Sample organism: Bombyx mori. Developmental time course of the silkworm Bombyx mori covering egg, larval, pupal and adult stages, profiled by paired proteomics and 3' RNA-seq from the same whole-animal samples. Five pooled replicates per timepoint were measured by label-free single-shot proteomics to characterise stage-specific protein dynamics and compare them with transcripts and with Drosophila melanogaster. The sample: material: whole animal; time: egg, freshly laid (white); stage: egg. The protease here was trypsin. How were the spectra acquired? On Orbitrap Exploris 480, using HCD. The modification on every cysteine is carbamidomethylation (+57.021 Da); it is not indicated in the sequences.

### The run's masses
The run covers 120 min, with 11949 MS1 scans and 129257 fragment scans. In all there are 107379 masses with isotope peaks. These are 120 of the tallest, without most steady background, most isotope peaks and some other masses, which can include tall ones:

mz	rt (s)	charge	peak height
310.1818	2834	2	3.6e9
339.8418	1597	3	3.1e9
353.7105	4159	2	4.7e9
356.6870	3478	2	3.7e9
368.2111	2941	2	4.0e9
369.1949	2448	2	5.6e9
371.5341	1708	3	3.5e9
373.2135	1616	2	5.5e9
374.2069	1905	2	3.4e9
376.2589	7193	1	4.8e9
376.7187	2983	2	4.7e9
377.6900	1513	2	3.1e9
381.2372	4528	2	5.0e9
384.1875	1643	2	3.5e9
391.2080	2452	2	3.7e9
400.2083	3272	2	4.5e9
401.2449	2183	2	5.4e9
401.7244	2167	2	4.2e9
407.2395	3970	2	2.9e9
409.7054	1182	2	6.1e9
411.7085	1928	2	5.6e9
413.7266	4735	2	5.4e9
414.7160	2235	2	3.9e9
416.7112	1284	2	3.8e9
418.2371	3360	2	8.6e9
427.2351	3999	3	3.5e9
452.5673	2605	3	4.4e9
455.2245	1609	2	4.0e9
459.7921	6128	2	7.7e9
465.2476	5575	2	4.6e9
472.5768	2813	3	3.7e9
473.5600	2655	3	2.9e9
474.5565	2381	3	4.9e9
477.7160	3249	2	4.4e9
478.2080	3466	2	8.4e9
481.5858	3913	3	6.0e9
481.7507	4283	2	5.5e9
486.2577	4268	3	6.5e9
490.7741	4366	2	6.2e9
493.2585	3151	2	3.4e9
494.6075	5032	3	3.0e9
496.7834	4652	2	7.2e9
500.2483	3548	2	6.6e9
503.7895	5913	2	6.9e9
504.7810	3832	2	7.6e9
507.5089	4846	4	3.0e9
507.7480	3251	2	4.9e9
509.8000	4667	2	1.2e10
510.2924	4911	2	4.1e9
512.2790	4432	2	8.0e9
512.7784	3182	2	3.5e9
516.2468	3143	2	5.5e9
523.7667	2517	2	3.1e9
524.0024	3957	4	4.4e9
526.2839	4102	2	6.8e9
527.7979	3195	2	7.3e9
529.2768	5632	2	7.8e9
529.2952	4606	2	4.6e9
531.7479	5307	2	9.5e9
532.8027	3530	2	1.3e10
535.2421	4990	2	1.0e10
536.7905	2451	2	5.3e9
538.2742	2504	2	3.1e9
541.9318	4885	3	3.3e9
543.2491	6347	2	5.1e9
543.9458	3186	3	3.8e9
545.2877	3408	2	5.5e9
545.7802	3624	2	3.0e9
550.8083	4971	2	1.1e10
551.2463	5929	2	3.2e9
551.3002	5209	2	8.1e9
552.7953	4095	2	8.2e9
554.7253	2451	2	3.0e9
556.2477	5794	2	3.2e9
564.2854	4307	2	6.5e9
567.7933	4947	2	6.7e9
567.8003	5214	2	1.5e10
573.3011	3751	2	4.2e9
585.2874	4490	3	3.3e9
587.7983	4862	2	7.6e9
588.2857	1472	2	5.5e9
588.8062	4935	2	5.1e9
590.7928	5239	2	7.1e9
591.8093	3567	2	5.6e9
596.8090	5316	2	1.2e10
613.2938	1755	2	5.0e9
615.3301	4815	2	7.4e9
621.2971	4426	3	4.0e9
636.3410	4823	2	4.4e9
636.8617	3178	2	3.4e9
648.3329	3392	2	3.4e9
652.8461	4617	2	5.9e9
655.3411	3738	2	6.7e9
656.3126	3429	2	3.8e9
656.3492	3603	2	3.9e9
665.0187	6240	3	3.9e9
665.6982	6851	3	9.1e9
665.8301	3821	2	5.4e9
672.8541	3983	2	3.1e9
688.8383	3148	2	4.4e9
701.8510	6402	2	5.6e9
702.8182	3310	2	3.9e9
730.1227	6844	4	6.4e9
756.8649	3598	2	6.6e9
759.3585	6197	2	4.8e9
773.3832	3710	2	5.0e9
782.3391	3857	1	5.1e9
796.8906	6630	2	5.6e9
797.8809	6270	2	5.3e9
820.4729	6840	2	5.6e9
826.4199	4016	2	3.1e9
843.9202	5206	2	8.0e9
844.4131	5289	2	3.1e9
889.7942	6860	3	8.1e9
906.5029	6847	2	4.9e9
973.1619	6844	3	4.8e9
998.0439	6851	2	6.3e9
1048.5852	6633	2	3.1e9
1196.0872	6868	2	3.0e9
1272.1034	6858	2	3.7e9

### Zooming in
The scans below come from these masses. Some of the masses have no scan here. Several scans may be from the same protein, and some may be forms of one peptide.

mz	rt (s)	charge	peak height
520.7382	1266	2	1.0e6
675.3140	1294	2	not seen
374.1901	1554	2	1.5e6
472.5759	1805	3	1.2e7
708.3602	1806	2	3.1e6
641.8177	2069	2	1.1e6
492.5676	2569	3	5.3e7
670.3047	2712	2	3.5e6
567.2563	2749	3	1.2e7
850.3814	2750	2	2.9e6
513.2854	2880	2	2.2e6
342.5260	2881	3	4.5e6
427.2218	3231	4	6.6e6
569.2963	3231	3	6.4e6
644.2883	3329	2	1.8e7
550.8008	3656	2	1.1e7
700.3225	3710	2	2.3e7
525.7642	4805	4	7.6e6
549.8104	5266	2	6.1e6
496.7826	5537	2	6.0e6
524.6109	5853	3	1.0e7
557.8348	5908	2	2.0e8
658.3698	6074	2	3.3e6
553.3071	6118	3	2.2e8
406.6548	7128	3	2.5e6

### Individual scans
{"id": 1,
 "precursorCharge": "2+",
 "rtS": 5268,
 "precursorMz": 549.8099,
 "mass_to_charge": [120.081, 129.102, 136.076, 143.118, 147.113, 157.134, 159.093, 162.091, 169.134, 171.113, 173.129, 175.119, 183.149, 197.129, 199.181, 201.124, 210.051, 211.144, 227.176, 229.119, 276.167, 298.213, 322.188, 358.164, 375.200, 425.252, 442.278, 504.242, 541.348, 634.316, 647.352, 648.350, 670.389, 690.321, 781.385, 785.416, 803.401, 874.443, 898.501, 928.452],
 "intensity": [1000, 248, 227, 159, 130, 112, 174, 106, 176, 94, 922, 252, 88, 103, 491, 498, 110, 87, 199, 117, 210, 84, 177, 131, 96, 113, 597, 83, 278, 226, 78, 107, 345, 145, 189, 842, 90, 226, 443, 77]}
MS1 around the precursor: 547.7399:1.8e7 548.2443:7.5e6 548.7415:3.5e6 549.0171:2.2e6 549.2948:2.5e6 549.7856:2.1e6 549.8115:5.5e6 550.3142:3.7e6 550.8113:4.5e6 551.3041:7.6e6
Hits:
* SLIDEVPIGR	98%
Protein: GPN-loop GTPase (A0A8R2R6J5)
Peaks accounted for:
IG-CO internal 143.118
VP-CO internal 169.134
IG internal 171.113
a2 173.129
y1 175.119
PI-CO internal 183.149
VP internal 197.129
b2 201.124
PI internal 211.144
ID internal 229.119
IDE internal 358.164
y4-NH3 425.252
y4 442.278
y5 541.348
y6 670.389
y7 785.416
y8 898.501
Probable co-eluting peptide: LIALWENNK (2+, m/z 550.81): y1 147.113, b2 227.176, b3 298.213, y3 375.200, y4 504.242, y5 690.321, y6 803.401, y7 874.443

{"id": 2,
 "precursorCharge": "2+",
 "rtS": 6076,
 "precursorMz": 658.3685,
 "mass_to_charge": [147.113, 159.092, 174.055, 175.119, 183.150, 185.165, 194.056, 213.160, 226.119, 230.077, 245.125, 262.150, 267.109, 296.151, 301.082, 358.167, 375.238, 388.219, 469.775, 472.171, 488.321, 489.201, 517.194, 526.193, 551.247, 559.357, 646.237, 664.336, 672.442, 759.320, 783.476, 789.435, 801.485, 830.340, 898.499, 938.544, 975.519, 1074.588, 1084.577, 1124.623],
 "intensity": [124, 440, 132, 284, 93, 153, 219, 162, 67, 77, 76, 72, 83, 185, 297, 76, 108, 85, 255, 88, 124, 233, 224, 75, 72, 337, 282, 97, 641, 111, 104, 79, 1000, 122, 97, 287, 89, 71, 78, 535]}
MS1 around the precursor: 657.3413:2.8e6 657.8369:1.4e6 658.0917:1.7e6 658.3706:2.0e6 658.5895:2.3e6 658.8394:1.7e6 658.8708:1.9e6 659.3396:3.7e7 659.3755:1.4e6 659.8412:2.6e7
Hits:
* VLQWAIDLTEK	90%
Protein: N-alpha-acetyltransferase 40 (A0A8R2AQE7)
Peaks accounted for:
y1 147.113
imm. W 159.092
a2 185.165
b2 213.160
y7 789.435
y8 975.519

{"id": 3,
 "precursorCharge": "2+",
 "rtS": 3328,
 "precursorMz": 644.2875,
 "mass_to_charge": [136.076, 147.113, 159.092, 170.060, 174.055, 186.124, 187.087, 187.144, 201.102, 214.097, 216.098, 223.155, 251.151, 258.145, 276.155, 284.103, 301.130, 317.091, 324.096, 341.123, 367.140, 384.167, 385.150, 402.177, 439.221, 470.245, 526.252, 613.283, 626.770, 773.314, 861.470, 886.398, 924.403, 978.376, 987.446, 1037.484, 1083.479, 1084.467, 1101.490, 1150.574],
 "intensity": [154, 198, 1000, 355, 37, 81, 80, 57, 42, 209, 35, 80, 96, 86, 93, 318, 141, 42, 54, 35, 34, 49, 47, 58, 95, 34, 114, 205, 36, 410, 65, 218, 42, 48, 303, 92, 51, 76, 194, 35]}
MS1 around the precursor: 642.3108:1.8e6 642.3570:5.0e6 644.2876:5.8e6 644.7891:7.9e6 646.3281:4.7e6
Hits:
* WNTLCSSYEK	99%
Protein: Proteasome 26S non-ATPase subunit 12 (692900, Q2F5W8)
Peaks accounted for:
imm. Y 136.076
y1 147.113
imm. W 159.092
NT internal 216.098
y2-H2O 258.145
y2 276.155
b2-NH3 284.103
b2 301.130
b3-H2O 384.167
b3-NH3 385.150
b3 402.177
y3 439.221
y4 526.252
y5 613.283
y6 773.314
y7 886.398
y8 987.446
y9-H2O 1083.479
y9-NH3 1084.467
y9 1101.490

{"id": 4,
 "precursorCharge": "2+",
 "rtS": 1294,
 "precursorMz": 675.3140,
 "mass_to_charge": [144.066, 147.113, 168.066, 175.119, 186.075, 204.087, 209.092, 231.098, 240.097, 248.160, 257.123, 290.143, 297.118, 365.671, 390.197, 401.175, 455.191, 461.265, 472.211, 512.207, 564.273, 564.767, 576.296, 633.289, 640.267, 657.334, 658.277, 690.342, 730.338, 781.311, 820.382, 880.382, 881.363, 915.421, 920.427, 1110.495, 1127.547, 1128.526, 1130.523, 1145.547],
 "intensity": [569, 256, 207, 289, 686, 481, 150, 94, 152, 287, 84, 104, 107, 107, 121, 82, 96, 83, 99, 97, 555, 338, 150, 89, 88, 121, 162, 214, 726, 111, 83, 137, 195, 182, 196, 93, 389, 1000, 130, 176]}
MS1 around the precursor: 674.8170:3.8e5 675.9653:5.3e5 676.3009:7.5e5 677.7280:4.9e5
Hits: unknown

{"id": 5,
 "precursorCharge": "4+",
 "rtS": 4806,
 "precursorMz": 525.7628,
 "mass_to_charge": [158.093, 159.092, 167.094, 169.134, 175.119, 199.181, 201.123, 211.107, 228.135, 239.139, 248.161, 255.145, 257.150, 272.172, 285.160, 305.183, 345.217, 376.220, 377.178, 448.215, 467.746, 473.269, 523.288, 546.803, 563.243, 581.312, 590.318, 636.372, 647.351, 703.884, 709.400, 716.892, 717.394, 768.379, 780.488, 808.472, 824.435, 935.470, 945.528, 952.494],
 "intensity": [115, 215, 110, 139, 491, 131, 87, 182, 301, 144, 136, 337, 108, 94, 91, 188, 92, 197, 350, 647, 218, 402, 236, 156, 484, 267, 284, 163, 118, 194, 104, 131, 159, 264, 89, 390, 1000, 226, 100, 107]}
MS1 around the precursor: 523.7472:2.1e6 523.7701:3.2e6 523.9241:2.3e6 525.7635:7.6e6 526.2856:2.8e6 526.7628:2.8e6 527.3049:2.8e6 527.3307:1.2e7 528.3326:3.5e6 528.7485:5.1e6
Hits:
* IDRPAGVVHFSLNMDASDR	99%
Protein: Proteasome 26S non-ATPase subunit 12 (692900, Q2F5W8)
Peaks accounted for:
y1-NH3 158.093
y1 175.119
a2 201.123
b2-H2O 211.107
y3 377.178
y4 448.215
b9++ 473.269
b10++ 546.803
y5 563.243
b11-H2O++ 581.312
b11++ 590.318
b13++ 703.884
b7 709.400
b8 808.472
b9 945.528
Probable co-eluting peptide: VQGMLFAGTK (2+, m/z 526.28): b2 228.135, y2 248.161, y3 305.183, y4 376.220, y5 523.288, y6 636.372, y8 824.435, y9 952.494

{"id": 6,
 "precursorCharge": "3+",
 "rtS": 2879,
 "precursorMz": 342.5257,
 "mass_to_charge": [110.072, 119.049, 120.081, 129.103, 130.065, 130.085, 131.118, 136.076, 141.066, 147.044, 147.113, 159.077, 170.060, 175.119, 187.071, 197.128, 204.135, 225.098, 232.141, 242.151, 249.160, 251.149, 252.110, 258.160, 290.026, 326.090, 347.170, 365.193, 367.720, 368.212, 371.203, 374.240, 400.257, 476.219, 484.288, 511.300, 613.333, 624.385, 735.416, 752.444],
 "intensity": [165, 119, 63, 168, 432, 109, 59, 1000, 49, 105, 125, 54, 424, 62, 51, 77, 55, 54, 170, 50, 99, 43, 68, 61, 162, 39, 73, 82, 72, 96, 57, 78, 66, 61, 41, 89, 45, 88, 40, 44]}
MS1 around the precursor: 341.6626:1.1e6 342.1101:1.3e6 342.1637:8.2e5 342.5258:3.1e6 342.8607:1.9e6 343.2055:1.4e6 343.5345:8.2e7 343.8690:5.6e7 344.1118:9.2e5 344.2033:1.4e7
Hits:
* LGELEISHK	90%
Protein: Serine/threonine protein phosphatase 2A regulatory subunit (101735318, A0A8R2AG70)
Peaks accounted for:
imm. H 110.072
y1-H2O 129.103
y1-NH3 130.085
y1 147.113
y3 371.203
y4 484.288
y5 613.333

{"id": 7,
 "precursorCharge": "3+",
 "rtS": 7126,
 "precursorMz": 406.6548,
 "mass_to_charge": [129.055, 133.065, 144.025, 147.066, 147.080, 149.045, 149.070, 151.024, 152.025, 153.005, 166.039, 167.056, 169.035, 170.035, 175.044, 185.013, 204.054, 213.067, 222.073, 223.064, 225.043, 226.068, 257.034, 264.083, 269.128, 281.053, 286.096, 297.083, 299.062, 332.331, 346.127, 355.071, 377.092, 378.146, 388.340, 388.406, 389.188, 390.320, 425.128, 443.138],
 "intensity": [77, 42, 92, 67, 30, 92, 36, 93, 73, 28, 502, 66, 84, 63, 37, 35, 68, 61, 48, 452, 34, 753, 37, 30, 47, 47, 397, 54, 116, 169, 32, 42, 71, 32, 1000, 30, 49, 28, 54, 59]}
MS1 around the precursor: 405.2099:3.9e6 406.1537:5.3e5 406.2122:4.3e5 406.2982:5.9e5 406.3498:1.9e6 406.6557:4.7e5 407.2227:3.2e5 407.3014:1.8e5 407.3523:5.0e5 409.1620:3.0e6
Hits: unknown

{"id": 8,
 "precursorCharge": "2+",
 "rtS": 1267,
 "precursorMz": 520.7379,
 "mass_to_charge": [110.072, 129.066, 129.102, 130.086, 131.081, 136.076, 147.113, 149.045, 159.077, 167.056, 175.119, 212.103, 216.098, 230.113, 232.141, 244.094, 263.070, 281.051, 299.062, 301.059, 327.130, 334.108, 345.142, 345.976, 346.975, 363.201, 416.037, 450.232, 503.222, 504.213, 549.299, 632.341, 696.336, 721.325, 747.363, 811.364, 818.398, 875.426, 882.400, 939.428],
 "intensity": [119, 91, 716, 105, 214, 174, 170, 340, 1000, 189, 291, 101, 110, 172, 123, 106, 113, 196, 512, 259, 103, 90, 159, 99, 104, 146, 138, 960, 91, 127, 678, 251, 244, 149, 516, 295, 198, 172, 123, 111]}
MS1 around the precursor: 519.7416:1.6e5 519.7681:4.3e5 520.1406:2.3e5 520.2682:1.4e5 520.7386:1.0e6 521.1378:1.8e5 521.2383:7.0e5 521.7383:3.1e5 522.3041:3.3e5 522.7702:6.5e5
Hits:
* TGADM(+15.99)VSTSR	99%
Protein: Proteasome 26S non-ATPase subunit 12 (692900, Q2F5W8)
Peaks accounted for:
GA internal 129.066
a2 131.081
b2 159.077
y1 175.119
b3-H2O 212.103
b3 230.113
GAD internal 244.094
DM(+15.99) internal 263.070
b4-H2O 327.130
ADM(+15.99) internal 334.108
b4 345.142
y3 363.201
y4 450.232
y5 549.299
y6-CH4SO 632.341
y6 696.336
y7-CH4SO 747.363
y7 811.364
y8-CH4SO 818.398
y9-CH4SO 875.426
y8 882.400
y9 939.428

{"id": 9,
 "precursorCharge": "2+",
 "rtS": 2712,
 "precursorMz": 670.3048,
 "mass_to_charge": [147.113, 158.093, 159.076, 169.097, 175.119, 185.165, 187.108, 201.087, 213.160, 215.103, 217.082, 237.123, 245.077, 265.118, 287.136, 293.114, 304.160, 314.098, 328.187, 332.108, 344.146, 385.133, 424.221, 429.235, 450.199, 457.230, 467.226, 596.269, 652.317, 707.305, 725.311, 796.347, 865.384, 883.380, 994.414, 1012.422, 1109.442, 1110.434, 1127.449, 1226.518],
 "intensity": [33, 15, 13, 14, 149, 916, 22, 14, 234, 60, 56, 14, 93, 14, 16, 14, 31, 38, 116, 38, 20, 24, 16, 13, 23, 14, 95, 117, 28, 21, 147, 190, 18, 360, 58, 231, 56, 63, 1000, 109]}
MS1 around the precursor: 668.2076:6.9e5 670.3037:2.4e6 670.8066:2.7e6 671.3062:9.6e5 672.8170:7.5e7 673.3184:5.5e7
Hits:
* LVDESAEEYER	99%
Protein: GPN-loop GTPase (A0A8R2R6J5)
Peaks accounted for:
y1-NH3 158.093
SA internal 159.076
y1 175.119
a2 185.165
VD-CO internal 187.108
AE internal 201.087
b2 213.160
VD internal 215.103
ES internal 217.082
DE internal 245.077
EY-CO internal 265.118
y2-NH3 287.136
EY internal 293.114
y2 304.160
DES-H2O internal 314.098
b3 328.187
DES internal 332.108
VDE internal 344.146
a4 429.235
y3-NH3 450.199
b4 457.230
y3 467.226
y4 596.269
y5-H2O 707.305
y5 725.311
y6 796.347
y7 883.380
y8-H2O 994.414
y8 1012.422
y9-H2O 1109.442
y9 1127.449
y10 1226.518

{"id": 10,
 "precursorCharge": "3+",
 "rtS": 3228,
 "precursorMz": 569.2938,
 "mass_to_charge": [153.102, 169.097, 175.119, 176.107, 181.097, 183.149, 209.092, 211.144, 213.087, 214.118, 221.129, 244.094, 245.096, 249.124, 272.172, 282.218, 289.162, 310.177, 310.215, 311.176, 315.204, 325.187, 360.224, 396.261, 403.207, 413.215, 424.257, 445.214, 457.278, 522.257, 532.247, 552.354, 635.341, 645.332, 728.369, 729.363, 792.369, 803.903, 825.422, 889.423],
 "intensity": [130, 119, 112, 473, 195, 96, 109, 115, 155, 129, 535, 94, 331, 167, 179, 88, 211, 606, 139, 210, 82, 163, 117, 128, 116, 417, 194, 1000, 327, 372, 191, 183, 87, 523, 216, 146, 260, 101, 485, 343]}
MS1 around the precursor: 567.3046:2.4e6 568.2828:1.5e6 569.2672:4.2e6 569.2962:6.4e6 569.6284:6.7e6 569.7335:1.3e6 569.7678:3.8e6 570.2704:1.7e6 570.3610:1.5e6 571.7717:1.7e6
Hits:
* VNEDKELDKLPDYK	90%
Protein: Proteasome 26S non-ATPase subunit 12 (692900, Q2F5W8)
Peaks accounted for:
b2 214.118
y2 310.177
y4 522.257
y5 635.341
y13++ 803.903

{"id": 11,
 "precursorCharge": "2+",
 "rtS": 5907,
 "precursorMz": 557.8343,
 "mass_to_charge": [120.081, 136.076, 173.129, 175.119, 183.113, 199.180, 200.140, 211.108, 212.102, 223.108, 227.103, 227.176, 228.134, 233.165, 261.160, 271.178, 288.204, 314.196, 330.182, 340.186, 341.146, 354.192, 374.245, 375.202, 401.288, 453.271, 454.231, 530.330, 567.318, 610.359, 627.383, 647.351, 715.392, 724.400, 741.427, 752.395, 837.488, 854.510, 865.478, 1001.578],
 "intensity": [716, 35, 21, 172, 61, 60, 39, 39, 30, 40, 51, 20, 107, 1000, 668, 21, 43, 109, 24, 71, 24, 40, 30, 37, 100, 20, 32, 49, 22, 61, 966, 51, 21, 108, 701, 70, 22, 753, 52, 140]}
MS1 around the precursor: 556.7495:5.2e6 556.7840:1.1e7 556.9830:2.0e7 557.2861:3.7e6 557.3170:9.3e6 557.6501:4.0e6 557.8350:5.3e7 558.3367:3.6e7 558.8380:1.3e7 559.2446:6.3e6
Hits:
* LFINPEIIR	99%
Protein: Proteasome 26S non-ATPase subunit 12 (692900, Q2F5W8)
Peaks accounted for:
imm. F 120.081
y1 175.119
II-CO internal 199.180
IN-CO internal 200.140
NP internal 212.102
PE internal 227.103
II internal 227.176
IN internal 228.134
a2 233.165
b2 261.160
y2-NH3 271.178
y2 288.204
y5++ 314.196
PEI internal 340.186
NPE internal 341.146
b3 374.245
FIN internal 375.202
y3 401.288
PEII internal 453.271
INPE internal 454.231
y4 530.330
y5-NH3 610.359
y5 627.383
y6-NH3 724.400
y6 741.427
y7-NH3 837.488
y7 854.510
y8 1001.578

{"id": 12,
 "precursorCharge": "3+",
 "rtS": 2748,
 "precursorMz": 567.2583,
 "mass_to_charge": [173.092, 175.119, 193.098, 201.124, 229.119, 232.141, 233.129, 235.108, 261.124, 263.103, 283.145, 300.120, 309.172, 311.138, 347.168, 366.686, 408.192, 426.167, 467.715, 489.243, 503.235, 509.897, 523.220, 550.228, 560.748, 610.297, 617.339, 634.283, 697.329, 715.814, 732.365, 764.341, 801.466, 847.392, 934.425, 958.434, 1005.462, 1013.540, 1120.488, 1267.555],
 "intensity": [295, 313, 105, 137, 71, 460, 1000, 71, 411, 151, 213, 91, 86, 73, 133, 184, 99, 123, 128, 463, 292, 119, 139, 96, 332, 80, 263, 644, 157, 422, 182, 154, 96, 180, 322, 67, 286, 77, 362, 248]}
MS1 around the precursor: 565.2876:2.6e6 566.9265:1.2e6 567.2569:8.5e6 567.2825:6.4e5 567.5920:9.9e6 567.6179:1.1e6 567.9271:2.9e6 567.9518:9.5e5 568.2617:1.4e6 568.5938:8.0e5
Hits:
* ATPYFDASDDKGQER	99%
Protein: Proteasome 26S non-ATPase subunit 12 (692900, Q2F5W8)
Peaks accounted for:
b2 173.092
y1 175.119
PY-CO internal 233.129
FD-CO internal 235.108
PY internal 261.124
FD internal 263.103
YF-CO internal 283.145
y5++ 309.172
YF internal 311.138
y6++ 366.686
PYF internal 408.192
YFD internal 426.167
y8++ 467.715
y4 489.243
y9++ 503.235
y13+++ 509.897
PYFD internal 523.220
y10++ 560.748
y5 617.339
y11++ 634.283
y12++ 715.814
y6 732.365
y13++ 764.341
y7 847.392
y8 934.425
y9 1005.462
y10 1120.488
y11 1267.555

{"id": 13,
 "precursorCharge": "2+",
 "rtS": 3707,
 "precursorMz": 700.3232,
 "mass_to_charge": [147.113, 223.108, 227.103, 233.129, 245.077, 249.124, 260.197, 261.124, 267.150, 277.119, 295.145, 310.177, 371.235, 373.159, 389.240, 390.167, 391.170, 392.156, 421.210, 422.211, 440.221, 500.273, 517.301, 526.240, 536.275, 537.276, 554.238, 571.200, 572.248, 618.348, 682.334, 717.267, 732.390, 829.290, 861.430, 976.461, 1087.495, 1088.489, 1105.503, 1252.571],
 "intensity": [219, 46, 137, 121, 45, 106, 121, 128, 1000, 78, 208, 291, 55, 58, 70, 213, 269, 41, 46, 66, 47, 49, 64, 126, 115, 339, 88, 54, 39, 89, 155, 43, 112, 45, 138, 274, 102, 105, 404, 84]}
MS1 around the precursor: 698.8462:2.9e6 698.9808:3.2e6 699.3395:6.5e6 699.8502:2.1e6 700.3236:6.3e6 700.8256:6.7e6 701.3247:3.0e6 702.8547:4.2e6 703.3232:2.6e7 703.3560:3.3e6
Hits:
* FFEDENTQELK	99%
Protein: Proteasome 26S non-ATPase subunit 12 (692900, Q2F5W8)
Peaks accounted for:
y1 147.113
ED internal 245.077
FE-CO internal 249.124
y2 260.197
a2 267.150
FE internal 277.119
b2 295.145
y3 389.240
y7-H2O++ 422.211
y4-NH3 500.273
y4 517.301
y5 618.348
y6 732.390
y7 861.430
y8 976.461
y9-H2O 1087.495
y9-H2O isotope 1088.489
y9 1105.503
y10 1252.571

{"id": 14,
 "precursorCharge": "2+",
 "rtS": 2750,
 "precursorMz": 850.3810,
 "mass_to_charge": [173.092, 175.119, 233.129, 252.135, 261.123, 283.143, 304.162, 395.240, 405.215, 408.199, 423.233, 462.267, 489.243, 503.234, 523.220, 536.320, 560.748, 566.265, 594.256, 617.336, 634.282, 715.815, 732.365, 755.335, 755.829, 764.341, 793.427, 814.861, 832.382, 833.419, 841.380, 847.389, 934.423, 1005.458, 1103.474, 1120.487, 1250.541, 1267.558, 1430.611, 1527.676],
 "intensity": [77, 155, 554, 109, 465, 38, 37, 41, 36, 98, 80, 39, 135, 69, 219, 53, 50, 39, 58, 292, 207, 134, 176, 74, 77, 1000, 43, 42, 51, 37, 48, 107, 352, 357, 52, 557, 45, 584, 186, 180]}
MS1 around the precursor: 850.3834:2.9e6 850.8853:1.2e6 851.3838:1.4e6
Same neutral mass as scan 12, in a different charge state and at about the same time. The peaks in common include scan 12's y9, y9++, y10, y10++, y11, y11++, y12++ and y13++.
Hits:
* ATPYFDASDDKGQER	99%
Protein: Proteasome 26S non-ATPase subunit 12 (692900, Q2F5W8)
Peaks accounted for:
b2 173.092
y1 175.119
PY-CO internal 233.129
b3-H2O 252.135
PY internal 261.123
y2 304.162
y4 489.243
y9++ 503.234
PYFD internal 523.220
y10++ 560.748
PYFDA internal 594.256
y5 617.336
y11++ 634.282
y12++ 715.815
y6 732.365
y13-H2O++ 755.335
y13-NH3++ 755.829
y13++ 764.341
y14++ 814.861
prec-H2O++ 841.380
y7 847.389
y8 934.423
y9 1005.458
y10 1120.487
b12-H2O 1250.541
y11 1267.558
y12 1430.611
y13 1527.676

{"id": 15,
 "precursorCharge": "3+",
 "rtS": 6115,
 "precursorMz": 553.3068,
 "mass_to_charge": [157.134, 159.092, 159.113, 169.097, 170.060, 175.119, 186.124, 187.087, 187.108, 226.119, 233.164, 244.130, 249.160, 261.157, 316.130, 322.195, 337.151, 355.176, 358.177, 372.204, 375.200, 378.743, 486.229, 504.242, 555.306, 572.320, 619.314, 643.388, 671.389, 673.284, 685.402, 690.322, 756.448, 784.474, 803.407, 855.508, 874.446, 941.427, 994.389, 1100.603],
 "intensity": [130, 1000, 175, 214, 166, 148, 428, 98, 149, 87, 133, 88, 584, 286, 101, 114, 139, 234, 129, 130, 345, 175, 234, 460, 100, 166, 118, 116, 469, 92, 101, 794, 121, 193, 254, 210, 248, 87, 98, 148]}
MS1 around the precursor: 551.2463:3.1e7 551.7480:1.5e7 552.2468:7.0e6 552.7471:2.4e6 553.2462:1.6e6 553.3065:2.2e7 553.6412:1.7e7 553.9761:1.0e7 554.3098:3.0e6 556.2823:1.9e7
Hits: unassigned

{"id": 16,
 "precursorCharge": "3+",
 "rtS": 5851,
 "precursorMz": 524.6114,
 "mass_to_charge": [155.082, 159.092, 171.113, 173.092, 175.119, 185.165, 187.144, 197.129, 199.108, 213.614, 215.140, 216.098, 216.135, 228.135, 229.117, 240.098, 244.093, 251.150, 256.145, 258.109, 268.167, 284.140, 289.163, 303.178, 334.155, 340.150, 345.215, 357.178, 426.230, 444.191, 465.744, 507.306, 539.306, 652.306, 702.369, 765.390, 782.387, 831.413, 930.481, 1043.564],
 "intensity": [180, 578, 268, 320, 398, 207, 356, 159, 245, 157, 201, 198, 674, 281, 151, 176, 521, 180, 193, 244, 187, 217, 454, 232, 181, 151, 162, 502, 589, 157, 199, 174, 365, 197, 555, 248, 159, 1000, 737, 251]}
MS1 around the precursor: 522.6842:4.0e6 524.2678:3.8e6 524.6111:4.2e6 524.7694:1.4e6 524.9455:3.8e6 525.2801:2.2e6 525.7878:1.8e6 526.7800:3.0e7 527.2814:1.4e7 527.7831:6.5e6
Hits:
* ATLNELVEYIHGGR	99%
Protein: Serine/threonine protein phosphatase 2A regulatory subunit (101735318, A0A8R2AG70)
Peaks accounted for:
b2-H2O 155.082
b2 173.092
y1 175.119
y4++ 213.614
b3-H2O 268.167
y3 289.163
LNE internal 357.178
y8++ 465.744
y5 539.306
y6 702.369
y7 831.413
y8 930.481
y9 1043.564

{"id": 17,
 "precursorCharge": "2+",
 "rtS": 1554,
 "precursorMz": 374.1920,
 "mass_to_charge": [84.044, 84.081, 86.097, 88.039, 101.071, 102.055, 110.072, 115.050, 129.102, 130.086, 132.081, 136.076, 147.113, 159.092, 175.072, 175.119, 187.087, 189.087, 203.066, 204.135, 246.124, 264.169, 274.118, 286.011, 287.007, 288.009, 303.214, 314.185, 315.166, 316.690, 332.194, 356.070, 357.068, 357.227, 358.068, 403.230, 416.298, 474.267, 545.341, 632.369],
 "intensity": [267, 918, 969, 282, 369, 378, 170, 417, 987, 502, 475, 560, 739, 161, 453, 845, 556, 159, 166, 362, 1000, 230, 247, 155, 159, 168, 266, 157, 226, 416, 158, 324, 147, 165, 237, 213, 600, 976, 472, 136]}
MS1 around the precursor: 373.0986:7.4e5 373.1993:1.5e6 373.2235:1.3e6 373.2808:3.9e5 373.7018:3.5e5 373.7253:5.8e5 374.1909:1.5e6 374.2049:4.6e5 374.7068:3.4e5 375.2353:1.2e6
Hits:
* SWAAQGK	95%
Protein: Proteasome 26S non-ATPase subunit 12 (692900, Q2F5W8)
Peaks accounted for:
imm. Q-NH3 84.044
imm. K-NH3 84.081
imm. Q 101.071
y1-H2O 129.102
y1-NH3 130.086
y1 147.113
imm. W 159.092
y2 204.135
a2 246.124
b2 274.118
y3-H2O 314.185
y3-NH3 315.166
y3 332.194
y4 403.230
y5 474.267

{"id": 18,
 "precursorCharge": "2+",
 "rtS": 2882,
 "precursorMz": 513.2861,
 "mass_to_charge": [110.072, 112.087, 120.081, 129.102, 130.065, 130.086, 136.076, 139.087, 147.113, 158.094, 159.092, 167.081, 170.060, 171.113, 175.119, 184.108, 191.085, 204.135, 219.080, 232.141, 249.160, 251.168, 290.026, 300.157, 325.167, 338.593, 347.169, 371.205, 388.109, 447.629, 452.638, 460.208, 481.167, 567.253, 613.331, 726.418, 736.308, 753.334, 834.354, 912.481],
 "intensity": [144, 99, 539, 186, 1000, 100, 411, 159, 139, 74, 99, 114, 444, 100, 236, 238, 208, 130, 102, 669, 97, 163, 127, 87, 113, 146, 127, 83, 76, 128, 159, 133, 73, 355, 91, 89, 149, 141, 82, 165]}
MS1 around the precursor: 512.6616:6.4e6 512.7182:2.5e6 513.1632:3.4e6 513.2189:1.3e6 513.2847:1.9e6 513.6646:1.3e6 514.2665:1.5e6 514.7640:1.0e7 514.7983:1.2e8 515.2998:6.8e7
The same neutral mass as scan 6, at another charge and at about the same time. The peaks in common include that scan's y1, y3 and y5.
Hits:
* LGELEISHK	90%
Protein: Serine/threonine protein phosphatase 2A regulatory subunit (101735318, A0A8R2AG70)
Peaks accounted for:
imm. H 110.072
y1-H2O 129.102
y1-NH3 130.086
y1 147.113
b2 171.113
b3 300.157
y3 371.205
y5 613.331
y6 726.418
y8 912.481

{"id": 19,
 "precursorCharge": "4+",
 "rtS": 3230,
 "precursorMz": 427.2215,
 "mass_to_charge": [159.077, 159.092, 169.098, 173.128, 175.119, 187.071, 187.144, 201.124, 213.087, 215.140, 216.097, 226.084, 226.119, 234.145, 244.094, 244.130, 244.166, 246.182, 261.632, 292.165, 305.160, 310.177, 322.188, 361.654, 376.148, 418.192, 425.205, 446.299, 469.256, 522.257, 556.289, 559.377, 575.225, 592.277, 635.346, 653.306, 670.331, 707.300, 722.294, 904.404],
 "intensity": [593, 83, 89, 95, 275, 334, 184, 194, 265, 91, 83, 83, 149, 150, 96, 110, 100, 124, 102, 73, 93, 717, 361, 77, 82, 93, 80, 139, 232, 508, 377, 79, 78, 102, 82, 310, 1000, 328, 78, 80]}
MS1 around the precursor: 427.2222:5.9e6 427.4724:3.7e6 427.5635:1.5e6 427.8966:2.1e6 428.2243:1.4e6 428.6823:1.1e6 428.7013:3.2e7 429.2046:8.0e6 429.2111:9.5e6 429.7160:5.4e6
The same neutral mass as scan 10, in a different charge state and at about the same time. Shared peaks include scan 10's y2, y4 and y5.
Hits:
* VNEDKELDKLPDYK	90%
Protein: Proteasome 26S non-ATPase subunit 12 (692900, Q2F5W8)
Peaks accounted for:
y4++ 261.632
y2-H2O 292.165
y2 310.177
y3 425.205
y4 522.257
y5 635.346

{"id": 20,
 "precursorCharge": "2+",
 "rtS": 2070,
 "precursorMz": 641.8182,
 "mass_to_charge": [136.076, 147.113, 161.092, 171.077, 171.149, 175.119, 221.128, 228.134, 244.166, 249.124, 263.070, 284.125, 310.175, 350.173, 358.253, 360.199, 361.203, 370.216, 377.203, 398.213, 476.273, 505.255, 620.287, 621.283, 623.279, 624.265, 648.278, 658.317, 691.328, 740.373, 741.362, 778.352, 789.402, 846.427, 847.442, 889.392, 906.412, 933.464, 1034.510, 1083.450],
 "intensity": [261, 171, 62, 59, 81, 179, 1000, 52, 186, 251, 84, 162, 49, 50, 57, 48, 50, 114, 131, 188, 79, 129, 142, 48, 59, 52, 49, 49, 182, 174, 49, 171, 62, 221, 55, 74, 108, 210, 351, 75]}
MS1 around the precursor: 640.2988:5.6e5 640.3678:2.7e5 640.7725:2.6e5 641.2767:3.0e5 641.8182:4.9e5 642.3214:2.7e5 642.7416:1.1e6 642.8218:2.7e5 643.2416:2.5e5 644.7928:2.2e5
Hits:
* TFTSGGQQVTEK	99%
Protein: Chromo domain-containing protein (A0A8R2R054)
Peaks accounted for:
y1 147.113
a2 221.128
QV internal 228.134
b2 249.124
b3 350.173
y3 377.203
y4 476.273
y7 789.402
y8 846.427
b9-NH3 889.392
y9 933.464
y10 1034.510

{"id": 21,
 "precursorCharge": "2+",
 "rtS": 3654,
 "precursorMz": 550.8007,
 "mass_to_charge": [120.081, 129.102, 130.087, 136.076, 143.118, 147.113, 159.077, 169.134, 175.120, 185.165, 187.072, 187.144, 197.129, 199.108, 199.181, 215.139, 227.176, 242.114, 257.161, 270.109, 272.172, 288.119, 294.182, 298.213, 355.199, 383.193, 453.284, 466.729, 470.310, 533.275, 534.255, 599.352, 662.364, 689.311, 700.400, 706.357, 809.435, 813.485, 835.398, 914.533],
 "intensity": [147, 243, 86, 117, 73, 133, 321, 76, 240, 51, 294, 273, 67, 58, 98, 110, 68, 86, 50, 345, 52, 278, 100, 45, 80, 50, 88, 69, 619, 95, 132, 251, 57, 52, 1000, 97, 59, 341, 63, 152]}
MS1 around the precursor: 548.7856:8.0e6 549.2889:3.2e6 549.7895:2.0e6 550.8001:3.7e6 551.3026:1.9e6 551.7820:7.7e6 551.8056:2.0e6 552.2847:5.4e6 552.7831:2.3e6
Hits:
* DATLTEPVVR	99%
Protein: Serine/threonine protein phosphatase 2A regulatory subunit (101735318, A0A8R2AG70)
Peaks accounted for:
a2 159.077
PV-CO internal 169.134
y1 175.120
b2 187.072
TL-CO internal 187.144
PV internal 197.129
TL internal 215.139
y2-NH3 257.161
b3-H2O 270.109
b3 288.119
b4-H2O 383.193
y4-NH3 453.284
y4 470.310
y5 599.352
y6 700.400
y7 813.485
y8 914.533

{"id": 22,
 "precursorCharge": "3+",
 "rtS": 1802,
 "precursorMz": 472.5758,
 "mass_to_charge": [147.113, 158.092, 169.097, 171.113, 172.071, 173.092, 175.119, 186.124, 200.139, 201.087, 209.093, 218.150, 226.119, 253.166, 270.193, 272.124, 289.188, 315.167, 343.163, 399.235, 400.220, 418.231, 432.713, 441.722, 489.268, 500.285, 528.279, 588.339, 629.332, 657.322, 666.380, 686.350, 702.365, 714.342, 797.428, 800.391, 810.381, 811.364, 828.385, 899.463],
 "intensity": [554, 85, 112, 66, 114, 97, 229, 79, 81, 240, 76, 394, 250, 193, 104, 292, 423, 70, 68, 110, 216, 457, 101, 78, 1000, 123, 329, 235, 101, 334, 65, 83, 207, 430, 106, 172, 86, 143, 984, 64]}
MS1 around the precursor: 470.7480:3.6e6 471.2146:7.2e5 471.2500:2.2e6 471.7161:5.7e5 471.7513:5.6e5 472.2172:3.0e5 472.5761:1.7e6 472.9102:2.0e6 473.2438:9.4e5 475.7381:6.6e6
Hits:
* IREEEGNVAEAAK	99%
Protein: Proteasome 26S non-ATPase subunit 12 (692900, Q2F5W8)
Peaks accounted for:
y1 147.113
VA internal 171.113
GN internal 172.071
AE-CO internal 173.092
y2-H2O 200.139
AE internal 201.087
y2 218.150
b2-NH3 253.166
b2 270.193
AEA internal 272.124
y3 289.188
AEAA internal 343.163
b3 399.235
y4-H2O 400.220
y4 418.231
y5 489.268
a4 500.285
b4 528.279
y6 588.339
b5 657.322
a6 686.350
b6 714.342
a7 800.391
b7-H2O 810.381
b7-NH3 811.364
b7 828.385

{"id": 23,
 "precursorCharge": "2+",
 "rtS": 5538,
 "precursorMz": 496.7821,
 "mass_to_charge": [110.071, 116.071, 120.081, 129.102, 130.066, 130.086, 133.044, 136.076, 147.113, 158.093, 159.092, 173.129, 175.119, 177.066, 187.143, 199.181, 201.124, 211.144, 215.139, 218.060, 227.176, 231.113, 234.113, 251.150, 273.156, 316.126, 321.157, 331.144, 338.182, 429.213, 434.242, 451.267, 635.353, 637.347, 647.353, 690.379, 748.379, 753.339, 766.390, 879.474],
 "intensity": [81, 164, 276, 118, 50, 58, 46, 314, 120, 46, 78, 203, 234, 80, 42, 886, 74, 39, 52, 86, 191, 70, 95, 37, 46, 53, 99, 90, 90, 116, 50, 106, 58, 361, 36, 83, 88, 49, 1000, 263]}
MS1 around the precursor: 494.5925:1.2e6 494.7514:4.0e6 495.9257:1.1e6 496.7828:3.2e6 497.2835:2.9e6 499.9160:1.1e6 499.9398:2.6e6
Hits:
* IIEWLYR	99%
Protein: Geranylgeranyl transferase type-1 subunit beta (GGT-I beta subunit, D6RVZ4)
Peaks accounted for:
imm. Y 136.076
y1-NH3 158.093
imm. W 159.092
y1 175.119
a2 199.181
b2 227.176
y2-NH3 321.157
y2 338.182
IEW internal 429.213
y3-NH3 434.242
y3 451.267
y4 637.347
y5-H2O 748.379
y5 766.390
y6 879.474

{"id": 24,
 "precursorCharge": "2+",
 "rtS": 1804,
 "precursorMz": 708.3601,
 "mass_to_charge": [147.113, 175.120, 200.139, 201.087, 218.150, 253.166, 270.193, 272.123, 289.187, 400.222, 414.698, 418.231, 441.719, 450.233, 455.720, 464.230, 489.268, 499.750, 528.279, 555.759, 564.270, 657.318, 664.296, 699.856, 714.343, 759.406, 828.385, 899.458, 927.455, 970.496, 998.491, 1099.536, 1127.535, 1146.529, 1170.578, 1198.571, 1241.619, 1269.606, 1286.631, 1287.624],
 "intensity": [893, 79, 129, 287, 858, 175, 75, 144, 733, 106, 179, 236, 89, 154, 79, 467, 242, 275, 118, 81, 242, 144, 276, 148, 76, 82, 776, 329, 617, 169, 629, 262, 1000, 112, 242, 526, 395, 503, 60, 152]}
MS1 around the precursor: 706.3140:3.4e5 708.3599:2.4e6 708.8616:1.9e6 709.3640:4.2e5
Same neutral mass as scan 22, at another charge and at about the same time. Shared peaks include that scan's b5, b6, b7, y1, y2, y3, y4 and y5.
Hits:
* IREEEGNVAEAAK	99%
Protein: Proteasome 26S non-ATPase subunit 12 (692900, Q2F5W8)
Peaks accounted for:
y1 147.113
y2-H2O 200.139
AE internal 201.087
y2 218.150
b2-NH3 253.166
b2 270.193
AEA internal 272.123
y3 289.187
y4-H2O 400.222
b7++ 414.698
y4 418.231
b8-NH3++ 455.720
b8++ 464.230
y5 489.268
b9++ 499.750
b4 528.279
b10-NH3++ 555.759
b10++ 564.270
b5 657.318
b6 714.343
y8 759.406
b7 828.385
a8 899.458
b8 927.455
a9 970.496
b9 998.491
a10 1099.536
b10 1127.535
y11 1146.529
a11 1170.578
b11 1198.571
a12 1241.619
b12 1269.606

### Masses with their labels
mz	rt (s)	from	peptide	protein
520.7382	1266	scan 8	TGADM(+15.99)VSTSR	Proteasome 26S non-ATPase subunit 12 (Q2F5W8)
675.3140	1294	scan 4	unknown	-
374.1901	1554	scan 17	SWAAQGK	Proteasome 26S non-ATPase subunit 12 (Q2F5W8)
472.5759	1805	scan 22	IREEEGNVAEAAK	Proteasome 26S non-ATPase subunit 12 (Q2F5W8)
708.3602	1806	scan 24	IREEEGNVAEAAK	Proteasome 26S non-ATPase subunit 12 (Q2F5W8)
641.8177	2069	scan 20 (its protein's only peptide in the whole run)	TFTSGGQQVTEK	Chromo domain-containing protein (A0A8R2R054) (rests on one peptide)
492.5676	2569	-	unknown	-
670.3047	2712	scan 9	LVDESAEEYER	GPN-loop GTPase (A0A8R2R6J5)
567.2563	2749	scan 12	ATPYFDASDDKGQER	Proteasome 26S non-ATPase subunit 12 (Q2F5W8)
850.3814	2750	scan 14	ATPYFDASDDKGQER	Proteasome 26S non-ATPase subunit 12 (Q2F5W8)
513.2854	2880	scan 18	LGELEISHK	Serine/threonine protein phosphatase 2A regulatory subunit (A0A8R2AG70)
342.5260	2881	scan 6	LGELEISHK	Serine/threonine protein phosphatase 2A regulatory subunit (A0A8R2AG70)
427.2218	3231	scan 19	VNEDKELDKLPDYK	Proteasome 26S non-ATPase subunit 12 (Q2F5W8)
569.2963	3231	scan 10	VNEDKELDKLPDYK	Proteasome 26S non-ATPase subunit 12 (Q2F5W8)
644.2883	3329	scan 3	WNTLCSSYEK	Proteasome 26S non-ATPase subunit 12 (Q2F5W8)
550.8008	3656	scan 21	DATLTEPVVR	Serine/threonine protein phosphatase 2A regulatory subunit (A0A8R2AG70)
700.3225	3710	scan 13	FFEDENTQELK	Proteasome 26S non-ATPase subunit 12 (Q2F5W8)
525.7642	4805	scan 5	IDRPAGVVHFSLNMDASDR	Proteasome 26S non-ATPase subunit 12 (Q2F5W8)
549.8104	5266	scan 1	SLIDEVPIGR	GPN-loop GTPase (A0A8R2R6J5)
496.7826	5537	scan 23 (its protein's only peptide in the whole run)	IIEWLYR	GGT-I beta subunit (rests on one peptide)
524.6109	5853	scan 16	ATLNELVEYIHGGR	Serine/threonine protein phosphatase 2A regulatory subunit (A0A8R2AG70)
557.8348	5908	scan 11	LFINPEIIR	Proteasome 26S non-ATPase subunit 12 (Q2F5W8)
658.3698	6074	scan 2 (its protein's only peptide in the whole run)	VLQWAIDLTEK	N-alpha-acetyltransferase 40 (A0A8R2AQE7) (rests on one peptide)
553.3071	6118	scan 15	unknown	-
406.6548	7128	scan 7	unknown	-

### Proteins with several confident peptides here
- Scans 1 and 9: 2 peptides of GPN-loop GTPase (A0A8R2R6J5). These scans cover residues 263-273 and 312-321 of its 373 residues.
- Scans 3, 5, 8, 10, 11, 12, 13, 14, 17, 19, 22 and 24: 9 peptides of Proteasome 26S non-ATPase subunit 12 (692900, Q2F5W8). These scans cover residues 36-42, 59-68, 155-167, 216-226, 285-298, 303-321, 325-339 and 395-413 of its 450 residues.
- Scans 6, 16, 18 and 21: 3 peptides of Serine/threonine protein phosphatase 2A regulatory subunit (101735318, A0A8R2AG70). These scans cover residues 85-98, 289-298 and 444-452 of its 462 residues.